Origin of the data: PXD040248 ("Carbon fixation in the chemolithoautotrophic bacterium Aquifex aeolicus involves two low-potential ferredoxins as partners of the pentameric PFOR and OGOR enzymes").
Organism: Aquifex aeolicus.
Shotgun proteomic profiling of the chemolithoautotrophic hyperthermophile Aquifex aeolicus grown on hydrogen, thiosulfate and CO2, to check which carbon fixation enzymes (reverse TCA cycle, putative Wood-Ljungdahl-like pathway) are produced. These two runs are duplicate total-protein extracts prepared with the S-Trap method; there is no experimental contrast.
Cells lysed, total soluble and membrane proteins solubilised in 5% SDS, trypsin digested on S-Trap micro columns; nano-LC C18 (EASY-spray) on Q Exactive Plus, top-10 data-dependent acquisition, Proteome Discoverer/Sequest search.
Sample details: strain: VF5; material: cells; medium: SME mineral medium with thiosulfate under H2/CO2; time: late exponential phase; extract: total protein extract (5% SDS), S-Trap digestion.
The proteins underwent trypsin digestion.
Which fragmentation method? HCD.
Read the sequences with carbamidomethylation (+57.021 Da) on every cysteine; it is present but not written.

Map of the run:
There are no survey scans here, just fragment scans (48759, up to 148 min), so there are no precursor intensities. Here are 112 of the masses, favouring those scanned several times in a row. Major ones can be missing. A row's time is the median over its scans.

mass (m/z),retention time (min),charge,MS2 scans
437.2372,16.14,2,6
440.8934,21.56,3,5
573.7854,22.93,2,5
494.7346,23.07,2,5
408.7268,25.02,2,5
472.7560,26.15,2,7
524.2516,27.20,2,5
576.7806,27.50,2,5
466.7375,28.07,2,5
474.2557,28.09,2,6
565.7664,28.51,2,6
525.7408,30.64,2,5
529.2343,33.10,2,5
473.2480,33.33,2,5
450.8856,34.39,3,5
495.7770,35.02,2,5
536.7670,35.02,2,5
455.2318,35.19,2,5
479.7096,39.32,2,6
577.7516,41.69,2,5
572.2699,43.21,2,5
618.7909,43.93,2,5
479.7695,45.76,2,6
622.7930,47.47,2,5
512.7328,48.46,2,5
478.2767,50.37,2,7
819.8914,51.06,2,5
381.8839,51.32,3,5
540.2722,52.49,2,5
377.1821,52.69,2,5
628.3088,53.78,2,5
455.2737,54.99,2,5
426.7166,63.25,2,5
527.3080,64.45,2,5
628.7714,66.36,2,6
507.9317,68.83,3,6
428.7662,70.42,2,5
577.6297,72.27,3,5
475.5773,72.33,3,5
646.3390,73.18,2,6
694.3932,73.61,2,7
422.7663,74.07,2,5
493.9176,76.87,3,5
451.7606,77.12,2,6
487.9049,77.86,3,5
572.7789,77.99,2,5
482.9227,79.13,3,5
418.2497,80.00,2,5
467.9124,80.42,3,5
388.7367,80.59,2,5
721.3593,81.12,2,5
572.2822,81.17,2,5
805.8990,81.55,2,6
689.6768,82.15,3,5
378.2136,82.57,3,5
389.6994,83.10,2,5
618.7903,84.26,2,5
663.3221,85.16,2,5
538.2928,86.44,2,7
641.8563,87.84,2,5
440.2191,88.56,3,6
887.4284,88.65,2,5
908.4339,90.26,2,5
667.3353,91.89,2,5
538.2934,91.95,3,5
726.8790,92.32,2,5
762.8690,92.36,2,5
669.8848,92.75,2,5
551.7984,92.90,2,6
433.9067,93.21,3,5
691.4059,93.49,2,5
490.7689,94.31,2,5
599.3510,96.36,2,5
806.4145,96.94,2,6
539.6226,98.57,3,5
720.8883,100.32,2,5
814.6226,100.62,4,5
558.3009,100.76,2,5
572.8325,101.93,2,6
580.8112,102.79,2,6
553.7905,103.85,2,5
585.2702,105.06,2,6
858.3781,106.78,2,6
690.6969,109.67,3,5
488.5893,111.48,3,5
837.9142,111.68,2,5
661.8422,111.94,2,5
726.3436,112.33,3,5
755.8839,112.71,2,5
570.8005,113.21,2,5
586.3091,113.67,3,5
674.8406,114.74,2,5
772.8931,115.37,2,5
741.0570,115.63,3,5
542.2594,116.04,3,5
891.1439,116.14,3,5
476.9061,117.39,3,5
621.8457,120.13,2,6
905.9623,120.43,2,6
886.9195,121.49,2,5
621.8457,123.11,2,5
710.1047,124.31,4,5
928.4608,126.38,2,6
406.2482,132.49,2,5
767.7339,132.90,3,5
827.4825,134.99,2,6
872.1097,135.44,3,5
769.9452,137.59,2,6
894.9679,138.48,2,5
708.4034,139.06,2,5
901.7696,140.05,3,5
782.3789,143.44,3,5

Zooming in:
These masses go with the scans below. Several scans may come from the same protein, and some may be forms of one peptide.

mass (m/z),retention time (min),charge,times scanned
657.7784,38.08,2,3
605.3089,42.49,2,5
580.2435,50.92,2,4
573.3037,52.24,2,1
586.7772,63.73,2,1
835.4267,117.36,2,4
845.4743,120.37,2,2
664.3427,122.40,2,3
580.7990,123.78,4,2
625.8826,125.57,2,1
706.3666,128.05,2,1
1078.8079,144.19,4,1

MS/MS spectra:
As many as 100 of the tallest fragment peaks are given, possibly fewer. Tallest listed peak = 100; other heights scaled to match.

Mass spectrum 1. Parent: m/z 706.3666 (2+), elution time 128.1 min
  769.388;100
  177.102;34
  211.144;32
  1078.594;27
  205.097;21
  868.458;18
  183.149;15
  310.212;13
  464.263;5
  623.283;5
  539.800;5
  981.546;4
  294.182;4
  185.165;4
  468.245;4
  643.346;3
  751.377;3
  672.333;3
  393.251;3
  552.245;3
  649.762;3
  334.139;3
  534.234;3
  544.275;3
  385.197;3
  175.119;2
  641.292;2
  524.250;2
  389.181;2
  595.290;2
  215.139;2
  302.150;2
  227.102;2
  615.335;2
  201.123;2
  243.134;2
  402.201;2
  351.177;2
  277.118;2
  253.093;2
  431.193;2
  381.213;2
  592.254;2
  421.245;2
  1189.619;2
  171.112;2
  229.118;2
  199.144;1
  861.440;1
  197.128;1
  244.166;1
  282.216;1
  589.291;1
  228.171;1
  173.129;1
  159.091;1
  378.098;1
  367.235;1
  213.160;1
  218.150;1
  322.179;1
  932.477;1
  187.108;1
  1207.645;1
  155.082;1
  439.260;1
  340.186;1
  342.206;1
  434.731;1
Identified fragments: {"218.150": "y2", "381.213": "y3", "468.245": "y4", "672.333": "y6", "769.388": "y7", "385.197": "y7^2+", "868.458": "y8", "434.731": "y8^2+", "981.546": "y9", "1078.594": "y10", "539.800": "y10^2+", "1207.645": "y11", "205.097": "b2", "334.139": "b3", "431.193": "b4", "544.275": "b5", "643.346": "b6", "201.123": "y2-NH3", "751.377": "y7-H2O", "1189.619": "y11-H2O", "177.102": "a2", "155.082": "PG internal", "183.149": "PL-CO internal", "185.165": "LV-CO internal", "197.128": "VP internal", "211.144": "PL internal", "213.160": "LV internal", "227.102": "EP internal", "277.118": "FE internal", "302.150": "PGF internal", "310.212": "PLV internal", "322.179": "EPL-H2O internal", "340.186": "EPL internal", "367.235": "LVPG internal", "389.181": "PGFS internal", "552.245": "PGFSY internal", "623.283": "PGFSYA internal"}
Candidate peptides:
- GFEPLVPGFSYAK - 99%
Protein: Acetylornithine aminotransferase (argD, O66442)

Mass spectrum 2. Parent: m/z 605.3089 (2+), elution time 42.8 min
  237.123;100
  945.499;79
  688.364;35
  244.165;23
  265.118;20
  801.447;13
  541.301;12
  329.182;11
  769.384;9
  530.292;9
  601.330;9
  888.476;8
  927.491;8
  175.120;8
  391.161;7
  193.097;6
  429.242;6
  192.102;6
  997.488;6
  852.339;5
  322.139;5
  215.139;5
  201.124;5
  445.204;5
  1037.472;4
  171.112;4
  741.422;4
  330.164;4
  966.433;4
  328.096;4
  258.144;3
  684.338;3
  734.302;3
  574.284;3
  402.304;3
Identified fragments: {"244.165": "y2", "429.242": "y4", "530.292": "y5", "601.330": "y6", "688.364": "y7", "801.447": "y8", "888.476": "y9", "945.499": "y10", "265.118": "b2", "322.139": "b3", "927.491": "y10-H2O", "391.161": "b4-H2O", "237.123": "a2", "201.124": "SL internal", "258.144": "GSL internal"}
Candidate peptides:
- TYGSLSATGQPK - 99%
Protein: Acetylornithine aminotransferase (argD, O66442)

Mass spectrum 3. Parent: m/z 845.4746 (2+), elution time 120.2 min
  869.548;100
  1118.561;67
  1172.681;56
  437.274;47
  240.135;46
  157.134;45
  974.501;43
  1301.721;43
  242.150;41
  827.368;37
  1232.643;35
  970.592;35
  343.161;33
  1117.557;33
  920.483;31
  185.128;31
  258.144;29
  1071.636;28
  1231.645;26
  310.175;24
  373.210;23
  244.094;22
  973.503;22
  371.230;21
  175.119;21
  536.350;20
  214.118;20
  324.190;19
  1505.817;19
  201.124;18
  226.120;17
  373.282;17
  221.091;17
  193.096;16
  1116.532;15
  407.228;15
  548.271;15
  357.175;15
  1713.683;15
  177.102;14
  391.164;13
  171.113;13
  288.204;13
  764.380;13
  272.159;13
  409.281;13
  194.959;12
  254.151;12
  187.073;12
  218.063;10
Identified fragments: {"373.282": "y3", "869.548": "y8", "970.592": "y9", "1071.636": "y10", "1172.681": "y11", "1301.721": "y12", "1505.817": "y14", "185.128": "b2", "242.150": "b3", "157.134": "a2", "254.151": "TAV-H2O internal", "272.159": "TAV internal"}
Candidate peptides:
- AIGFETTTPQTAVLIK - 99%
Protein: Hydrogenase expression/formation protein HypD (hypD, O67225)

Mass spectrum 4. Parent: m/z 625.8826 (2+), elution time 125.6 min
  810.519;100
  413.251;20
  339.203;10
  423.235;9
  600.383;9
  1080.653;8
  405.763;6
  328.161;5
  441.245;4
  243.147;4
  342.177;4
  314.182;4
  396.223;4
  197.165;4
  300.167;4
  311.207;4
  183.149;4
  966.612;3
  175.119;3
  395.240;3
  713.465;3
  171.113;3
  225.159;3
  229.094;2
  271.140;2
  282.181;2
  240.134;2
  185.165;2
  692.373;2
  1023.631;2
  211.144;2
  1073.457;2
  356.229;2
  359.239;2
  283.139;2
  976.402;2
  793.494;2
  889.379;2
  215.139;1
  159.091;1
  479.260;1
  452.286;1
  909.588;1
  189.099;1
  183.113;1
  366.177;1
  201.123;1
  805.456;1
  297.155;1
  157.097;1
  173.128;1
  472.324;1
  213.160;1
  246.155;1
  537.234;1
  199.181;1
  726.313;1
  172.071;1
Identified fragments: {"175.119": "y1", "246.155": "y2", "359.239": "y3", "472.324": "y4", "600.383": "y6", "713.465": "y7", "810.519": "y8", "405.763": "y8^2+", "909.588": "y9", "966.612": "y10", "1023.631": "y11", "1080.653": "y12", "171.113": "b2", "342.177": "b5", "441.245": "b6", "793.494": "y8-NH3", "423.235": "b6-H2O", "314.182": "a5", "413.251": "a6", "157.097": "GV internal", "172.071": "GGG internal", "183.149": "PI-CO internal", "211.144": "PI internal", "271.140": "GGGV internal", "339.203": "PIGA internal", "452.286": "PIGAI internal"}
Candidate peptides:
- GLGGGVPIGAILAR - 99%
Protein: Acetylornithine aminotransferase (argD, O66442)

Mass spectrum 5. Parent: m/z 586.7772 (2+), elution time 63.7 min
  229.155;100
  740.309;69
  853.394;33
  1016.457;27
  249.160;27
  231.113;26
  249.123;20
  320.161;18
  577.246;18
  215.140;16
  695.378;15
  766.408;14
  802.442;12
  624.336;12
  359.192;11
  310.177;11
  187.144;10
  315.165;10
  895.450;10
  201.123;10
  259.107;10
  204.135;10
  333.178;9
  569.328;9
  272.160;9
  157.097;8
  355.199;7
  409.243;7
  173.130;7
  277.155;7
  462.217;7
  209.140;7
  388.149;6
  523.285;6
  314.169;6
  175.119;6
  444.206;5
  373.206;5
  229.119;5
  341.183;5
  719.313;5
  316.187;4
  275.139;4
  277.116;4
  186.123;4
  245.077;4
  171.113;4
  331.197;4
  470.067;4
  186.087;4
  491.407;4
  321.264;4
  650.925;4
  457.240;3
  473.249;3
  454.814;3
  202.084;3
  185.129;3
Identified fragments: {"204.135": "y2", "333.178": "y3", "462.217": "y4", "577.246": "y5", "740.309": "y6", "853.394": "y7", "1016.457": "y8", "157.097": "b2", "320.161": "b3", "186.123": "y2-H2O", "315.165": "y3-H2O", "444.206": "y4-H2O"}
Candidate peptides:
- GVYLYDEEGK - 99%
Protein: Acetylornithine aminotransferase (argD, O66442)
Probable second peptide in the scan: EFEAATNVYK, charge 2, m/z 586.29; its peaks: b2 277.116, y2 310.177, y3 409.243, y4 523.285, y5 624.336, y7 766.408, y8 895.450

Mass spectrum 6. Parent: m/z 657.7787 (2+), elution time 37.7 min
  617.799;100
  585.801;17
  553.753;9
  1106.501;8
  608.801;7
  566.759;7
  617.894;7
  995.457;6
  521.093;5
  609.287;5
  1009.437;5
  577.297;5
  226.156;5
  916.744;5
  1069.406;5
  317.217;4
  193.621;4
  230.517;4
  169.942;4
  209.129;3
Identified fragments: none
Candidate peptides: none found

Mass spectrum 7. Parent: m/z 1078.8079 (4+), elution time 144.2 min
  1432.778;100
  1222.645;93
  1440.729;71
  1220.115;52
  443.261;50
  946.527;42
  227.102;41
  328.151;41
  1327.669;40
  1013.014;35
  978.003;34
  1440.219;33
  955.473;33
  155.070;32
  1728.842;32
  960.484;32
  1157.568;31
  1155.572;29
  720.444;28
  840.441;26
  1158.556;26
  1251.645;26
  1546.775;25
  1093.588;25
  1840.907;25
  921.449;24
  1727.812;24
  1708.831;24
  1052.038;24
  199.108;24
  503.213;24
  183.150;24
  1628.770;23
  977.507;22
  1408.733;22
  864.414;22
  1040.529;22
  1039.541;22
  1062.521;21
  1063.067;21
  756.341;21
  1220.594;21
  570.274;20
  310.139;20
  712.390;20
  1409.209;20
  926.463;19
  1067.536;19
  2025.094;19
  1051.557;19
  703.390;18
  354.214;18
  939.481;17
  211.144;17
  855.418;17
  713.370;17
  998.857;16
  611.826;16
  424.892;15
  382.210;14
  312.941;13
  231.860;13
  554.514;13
Identified fragments: none
Candidate peptides: no peptide assigned

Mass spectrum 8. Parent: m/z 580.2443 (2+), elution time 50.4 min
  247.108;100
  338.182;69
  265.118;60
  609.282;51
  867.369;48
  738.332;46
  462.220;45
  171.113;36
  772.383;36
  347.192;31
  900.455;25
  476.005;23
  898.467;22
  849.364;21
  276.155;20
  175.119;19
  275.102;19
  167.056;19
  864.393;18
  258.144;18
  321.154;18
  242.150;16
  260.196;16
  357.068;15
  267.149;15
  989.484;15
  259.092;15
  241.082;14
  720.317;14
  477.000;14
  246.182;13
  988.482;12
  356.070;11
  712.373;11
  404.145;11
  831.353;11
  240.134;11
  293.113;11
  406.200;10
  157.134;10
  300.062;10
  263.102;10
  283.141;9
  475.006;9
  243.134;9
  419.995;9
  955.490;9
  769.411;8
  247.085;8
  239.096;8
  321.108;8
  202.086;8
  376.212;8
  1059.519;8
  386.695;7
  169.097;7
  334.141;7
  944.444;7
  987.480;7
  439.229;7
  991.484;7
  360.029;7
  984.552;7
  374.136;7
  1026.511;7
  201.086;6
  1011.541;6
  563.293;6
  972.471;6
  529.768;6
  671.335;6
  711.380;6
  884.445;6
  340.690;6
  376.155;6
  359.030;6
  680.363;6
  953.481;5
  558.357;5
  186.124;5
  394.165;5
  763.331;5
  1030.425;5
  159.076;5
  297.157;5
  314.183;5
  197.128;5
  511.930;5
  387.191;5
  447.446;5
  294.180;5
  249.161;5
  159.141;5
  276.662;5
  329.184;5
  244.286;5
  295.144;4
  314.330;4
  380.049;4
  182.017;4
Identified fragments: {"276.155": "y2", "347.192": "y3", "462.220": "y4", "609.282": "y5", "738.332": "y6", "867.369": "y7", "1030.425": "y8", "293.113": "b2", "258.144": "y2-H2O", "329.184": "y3-H2O", "720.317": "y6-H2O", "849.364": "y7-H2O", "275.102": "b2-H2O", "404.145": "b3-H2O", "265.118": "a2", "394.165": "a3", "334.141": "FDA internal"}
Candidate peptides:
- EYEEFDAEK - 99%
Protein: Hydrogenase expression/formation protein HypD (hypD, O67225)

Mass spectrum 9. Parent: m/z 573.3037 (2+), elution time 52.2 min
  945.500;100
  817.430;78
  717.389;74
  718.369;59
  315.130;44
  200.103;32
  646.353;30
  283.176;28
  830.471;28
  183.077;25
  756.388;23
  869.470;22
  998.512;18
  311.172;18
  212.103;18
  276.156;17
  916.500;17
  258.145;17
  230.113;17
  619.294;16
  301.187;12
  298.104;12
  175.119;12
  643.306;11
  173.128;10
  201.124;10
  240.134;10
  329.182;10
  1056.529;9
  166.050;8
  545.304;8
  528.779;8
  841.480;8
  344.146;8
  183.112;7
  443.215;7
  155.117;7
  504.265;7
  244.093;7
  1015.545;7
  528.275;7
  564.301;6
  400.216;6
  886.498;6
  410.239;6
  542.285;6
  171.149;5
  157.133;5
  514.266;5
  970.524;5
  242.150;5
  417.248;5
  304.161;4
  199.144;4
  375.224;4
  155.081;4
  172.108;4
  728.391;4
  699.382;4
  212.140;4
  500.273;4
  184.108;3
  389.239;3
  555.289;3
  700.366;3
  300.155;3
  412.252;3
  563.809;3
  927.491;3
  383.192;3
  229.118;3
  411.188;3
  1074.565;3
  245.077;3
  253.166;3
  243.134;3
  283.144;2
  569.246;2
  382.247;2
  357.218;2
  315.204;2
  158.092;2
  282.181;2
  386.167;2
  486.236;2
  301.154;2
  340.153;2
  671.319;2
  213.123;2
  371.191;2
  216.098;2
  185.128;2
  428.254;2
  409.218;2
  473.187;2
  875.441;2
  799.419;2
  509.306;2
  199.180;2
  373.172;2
Identified fragments: {"276.156": "y2", "375.224": "y3", "504.265": "y4", "619.294": "y5", "718.369": "y6", "817.430": "y7", "409.218": "y7^2+", "916.500": "y8", "1074.565": "y10", "230.113": "b3", "329.182": "b4", "428.254": "b5", "258.145": "y2-H2O", "357.218": "y3-H2O", "799.419": "y7-H2O", "400.216": "y7-H2O^2+", "500.273": "y9-H2O^2+", "528.779": "y10-H2O^2+", "212.103": "b3-H2O", "311.172": "b4-H2O", "410.239": "b5-H2O", "509.306": "b6-H2O", "301.187": "a4", "564.301": "prec-H2O^2+", "344.146": "VDE internal", "443.215": "VVDE internal", "473.187": "DEVE internal"}
Candidate peptides:
- AGTVVVDEVEK - 99%
Protein: Acetylornithine aminotransferase (argD, O66442)

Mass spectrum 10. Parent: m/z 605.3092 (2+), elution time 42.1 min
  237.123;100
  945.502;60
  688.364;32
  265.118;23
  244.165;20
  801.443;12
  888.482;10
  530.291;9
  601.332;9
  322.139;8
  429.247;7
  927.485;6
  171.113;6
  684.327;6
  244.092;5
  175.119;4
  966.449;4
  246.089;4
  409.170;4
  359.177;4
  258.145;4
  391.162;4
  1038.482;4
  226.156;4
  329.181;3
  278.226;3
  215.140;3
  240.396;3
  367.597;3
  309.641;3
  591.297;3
Same precursor as scan 2. Recurring here: scan 2's y2, y4, y5, y6, y7, y8, y9 and y10.
Identified fragments: {"244.165": "y2", "429.247": "y4", "530.291": "y5", "601.332": "y6", "688.364": "y7", "801.443": "y8", "888.482": "y9", "945.502": "y10", "265.118": "b2", "322.139": "b3", "409.170": "b4", "966.449": "b10", "226.156": "y2-H2O", "927.485": "y10-H2O", "391.162": "b4-H2O", "237.123": "a2", "258.145": "GSL internal"}
Candidate peptides:
- TYGSLSATGQPK - 99%
Protein: Acetylornithine aminotransferase (argD, O66442)

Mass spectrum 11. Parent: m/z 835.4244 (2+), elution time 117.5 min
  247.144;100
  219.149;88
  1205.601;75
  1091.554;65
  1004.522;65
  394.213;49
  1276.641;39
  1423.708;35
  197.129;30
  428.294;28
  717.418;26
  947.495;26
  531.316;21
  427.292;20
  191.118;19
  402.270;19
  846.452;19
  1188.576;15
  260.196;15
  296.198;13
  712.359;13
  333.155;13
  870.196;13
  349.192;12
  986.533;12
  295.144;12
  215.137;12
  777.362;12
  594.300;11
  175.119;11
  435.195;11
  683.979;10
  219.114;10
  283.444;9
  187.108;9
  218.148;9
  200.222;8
Identified fragments: {"260.196": "y2", "402.270": "y4", "531.316": "y5", "717.418": "y7", "846.452": "y8", "947.495": "y9", "1004.522": "y10", "1091.554": "y11", "1205.601": "y12", "1276.641": "y13", "1423.708": "y14", "712.359": "y14^2+", "247.144": "b2", "394.213": "b3", "986.533": "y10-H2O", "1188.576": "y12-NH3", "594.300": "y12-H2O^2+", "777.362": "y15-NH3^2+", "219.149": "a2", "187.108": "SV internal", "191.118": "FA-CO internal", "219.114": "FA internal", "295.144": "FF internal", "333.155": "FAN internal"}
Candidate peptides:
- VFFANSGTESVEAAIK - 99%
Protein: Acetylornithine aminotransferase (argD, O66442)

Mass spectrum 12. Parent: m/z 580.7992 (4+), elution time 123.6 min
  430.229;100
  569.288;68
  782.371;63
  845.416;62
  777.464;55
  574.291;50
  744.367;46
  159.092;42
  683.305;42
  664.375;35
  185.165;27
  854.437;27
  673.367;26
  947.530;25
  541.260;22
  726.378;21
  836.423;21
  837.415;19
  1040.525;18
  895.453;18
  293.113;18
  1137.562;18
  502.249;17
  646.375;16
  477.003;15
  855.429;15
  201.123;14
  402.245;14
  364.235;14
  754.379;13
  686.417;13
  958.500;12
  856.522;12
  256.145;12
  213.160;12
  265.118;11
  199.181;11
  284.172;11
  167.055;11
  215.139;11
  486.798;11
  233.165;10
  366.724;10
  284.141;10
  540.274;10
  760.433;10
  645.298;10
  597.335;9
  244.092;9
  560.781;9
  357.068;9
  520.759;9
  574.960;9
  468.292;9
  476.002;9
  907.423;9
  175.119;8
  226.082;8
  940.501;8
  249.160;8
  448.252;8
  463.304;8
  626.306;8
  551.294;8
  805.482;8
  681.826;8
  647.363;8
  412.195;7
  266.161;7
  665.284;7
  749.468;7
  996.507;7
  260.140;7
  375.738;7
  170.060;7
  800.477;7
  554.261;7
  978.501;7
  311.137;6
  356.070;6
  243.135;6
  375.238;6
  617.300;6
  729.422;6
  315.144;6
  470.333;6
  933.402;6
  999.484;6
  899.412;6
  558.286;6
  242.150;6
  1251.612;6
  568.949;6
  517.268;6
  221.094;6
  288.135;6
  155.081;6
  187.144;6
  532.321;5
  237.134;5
Identified fragments: {"284.172": "y2", "468.292": "y4", "597.335": "y5", "726.378": "y6", "854.437": "y7", "1040.525": "y8", "520.759": "y8^2+", "1137.562": "y9", "569.288": "y9^2+", "1251.612": "y10", "626.306": "y10^2+", "364.235": "b3", "463.304": "b4", "664.375": "b6", "777.464": "b7", "266.161": "y2-H2O", "836.423": "y7-H2O", "837.415": "y7-NH3", "560.781": "y9-NH3^2+", "617.300": "y10-H2O^2+", "681.826": "y11-H2O^2+", "532.321": "b5-H2O", "760.433": "b7-NH3", "199.181": "a2", "749.468": "a7", "412.195": "PWQ internal", "159.092": "imm W"}
Candidate peptides:
- LLHVSNLYENPWQEELAHK - 99%
Protein: Acetylornithine aminotransferase (argD, O66442)
Probable second peptide in the scan: KDFYEVLTWQPGEK, charge 3, m/z 580.63; its peaks: y4 430.229, b4 554.261, y5 558.286, b5 683.305, y6 744.367, b6 782.371, y7 845.416, b7 895.453, y8 958.500, b8 996.507

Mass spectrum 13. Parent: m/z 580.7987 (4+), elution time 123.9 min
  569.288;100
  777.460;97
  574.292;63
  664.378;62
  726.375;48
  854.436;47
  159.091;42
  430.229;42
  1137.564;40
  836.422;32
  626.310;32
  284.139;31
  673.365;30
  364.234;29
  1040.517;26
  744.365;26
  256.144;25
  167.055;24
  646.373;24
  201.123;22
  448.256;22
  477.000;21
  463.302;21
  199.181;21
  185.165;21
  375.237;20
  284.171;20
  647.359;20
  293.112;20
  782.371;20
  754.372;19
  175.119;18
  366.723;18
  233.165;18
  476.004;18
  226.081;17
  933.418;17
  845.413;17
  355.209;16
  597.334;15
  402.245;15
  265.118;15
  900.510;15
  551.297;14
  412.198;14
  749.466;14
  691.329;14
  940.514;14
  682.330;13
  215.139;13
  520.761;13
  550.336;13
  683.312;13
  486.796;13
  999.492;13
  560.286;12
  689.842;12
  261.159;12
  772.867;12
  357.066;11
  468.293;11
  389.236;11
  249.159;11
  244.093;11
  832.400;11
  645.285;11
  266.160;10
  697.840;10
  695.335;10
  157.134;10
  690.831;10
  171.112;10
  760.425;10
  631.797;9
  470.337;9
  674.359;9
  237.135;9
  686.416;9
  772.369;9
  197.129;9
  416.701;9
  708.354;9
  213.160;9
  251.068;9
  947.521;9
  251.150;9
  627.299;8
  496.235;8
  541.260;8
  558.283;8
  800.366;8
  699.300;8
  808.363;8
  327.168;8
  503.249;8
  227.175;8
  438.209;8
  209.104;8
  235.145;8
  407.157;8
Same precursor as scan 12 and at about the same time. The peaks in common include that scan's y5, y6, y7, y8, y8^2+, y9, y9^2+ and y10^2+.
Identified fragments: {"284.171": "y2", "355.209": "y3", "468.293": "y4", "597.334": "y5", "726.375": "y6", "854.436": "y7", "1040.517": "y8", "520.761": "y8^2+", "1137.564": "y9", "569.288": "y9^2+", "626.310": "y10^2+", "690.831": "y11^2+", "772.369": "y12^2+", "227.175": "b2", "364.234": "b3", "463.302": "b4", "550.336": "b5", "664.378": "b6", "777.460": "b7", "389.236": "b7^2+", "266.160": "y2-H2O", "836.422": "y7-H2O", "560.286": "y9-H2O^2+", "646.373": "b6-H2O", "199.181": "a2", "749.466": "a7", "209.104": "AH internal", "226.081": "EN-H2O internal", "237.135": "HV internal", "244.093": "EN internal", "251.150": "LH internal", "256.144": "PW-CO internal", "265.118": "YE-CO internal", "284.139": "PW internal", "293.112": "YE internal", "407.157": "YEN internal", "412.198": "PWQ internal", "438.209": "HVSN internal", "159.091": "imm W", "691.329": "y11^2+ M+1", "772.867": "y12^2+ M+1"}
Candidate peptides:
- LLHVSNLYENPWQEELAHK - 99%
Protein: Acetylornithine aminotransferase (argD, O66442)

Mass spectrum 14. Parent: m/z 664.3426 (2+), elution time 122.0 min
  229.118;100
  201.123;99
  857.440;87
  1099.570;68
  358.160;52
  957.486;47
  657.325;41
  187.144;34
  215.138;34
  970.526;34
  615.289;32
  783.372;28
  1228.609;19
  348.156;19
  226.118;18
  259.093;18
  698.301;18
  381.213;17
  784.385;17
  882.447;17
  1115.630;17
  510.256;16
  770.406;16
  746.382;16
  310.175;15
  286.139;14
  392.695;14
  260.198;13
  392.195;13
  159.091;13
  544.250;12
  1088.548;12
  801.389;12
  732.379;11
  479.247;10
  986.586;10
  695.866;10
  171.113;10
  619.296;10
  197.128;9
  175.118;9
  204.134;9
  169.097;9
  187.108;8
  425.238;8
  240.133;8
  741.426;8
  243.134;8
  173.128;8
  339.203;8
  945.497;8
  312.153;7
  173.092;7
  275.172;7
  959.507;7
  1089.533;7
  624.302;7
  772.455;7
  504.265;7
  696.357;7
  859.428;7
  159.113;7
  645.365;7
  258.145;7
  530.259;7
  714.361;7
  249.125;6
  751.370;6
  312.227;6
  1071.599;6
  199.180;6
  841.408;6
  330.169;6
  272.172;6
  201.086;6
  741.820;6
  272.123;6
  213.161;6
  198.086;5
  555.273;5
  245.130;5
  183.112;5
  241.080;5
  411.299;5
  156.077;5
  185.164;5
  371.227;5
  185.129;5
Identified fragments: {"310.175": "y2", "381.213": "y3", "510.256": "y4", "657.325": "y5", "770.406": "y6", "857.440": "y7", "970.526": "y8", "1099.570": "y9", "1228.609": "y10", "229.118": "b2", "358.160": "b3", "201.123": "a2", "330.169": "a3", "173.092": "EA-CO internal", "201.086": "EA internal", "215.138": "EI-CO internal", "241.080": "EE-H2O internal", "243.134": "EI internal", "259.093": "EE internal", "348.156": "FEA internal"}
Candidate peptides:
- VEEISIFEAYK - 99%
Protein: Hydrogenase expression/formation protein HypD (hypD, O67225)
Probable second peptide in the scan: HTSFAAVSVMPQIDEDIK, charge 3, m/z 663.33; its peaks: y2 260.198, y4 504.265, b5 544.250, b6 615.289, y5 619.296, b7 714.361, y6 732.379, b8 801.389, y8 957.486

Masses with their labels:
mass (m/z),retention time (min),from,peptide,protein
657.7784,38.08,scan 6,unknown,-
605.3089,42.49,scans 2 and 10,TYGSLSATGQPK,argD
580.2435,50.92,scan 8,EYEEFDAEK,hypD
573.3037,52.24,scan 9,AGTVVVDEVEK,argD
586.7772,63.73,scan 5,GVYLYDEEGK,argD
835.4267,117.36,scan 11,VFFANSGTESVEAAIK,argD
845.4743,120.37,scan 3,AIGFETTTPQTAVLIK,hypD
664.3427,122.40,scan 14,VEEISIFEAYK,hypD
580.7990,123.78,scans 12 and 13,LLHVSNLYENPWQEELAHK,argD
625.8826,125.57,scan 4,GLGGGVPIGAILAR,argD
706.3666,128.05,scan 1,GFEPLVPGFSYAK,argD
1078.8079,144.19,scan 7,unknown,-

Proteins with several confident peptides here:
- Scans 1, 2, 4, 5, 9, 10, 11, 12 and 13: 7 peptides of Acetylornithine aminotransferase (argD, O66442). These scans cover residues 20-29, 61-79, 90-105, 132-143, 147-159, 243-256 and 281-291 of its 376 residues.
- Scans 3, 8 and 14: 3 peptides of Hydrogenase expression/formation protein HypD (hypD, O67225). These scans cover residues 3-13, 146-161 and 306-314 of its 380 residues.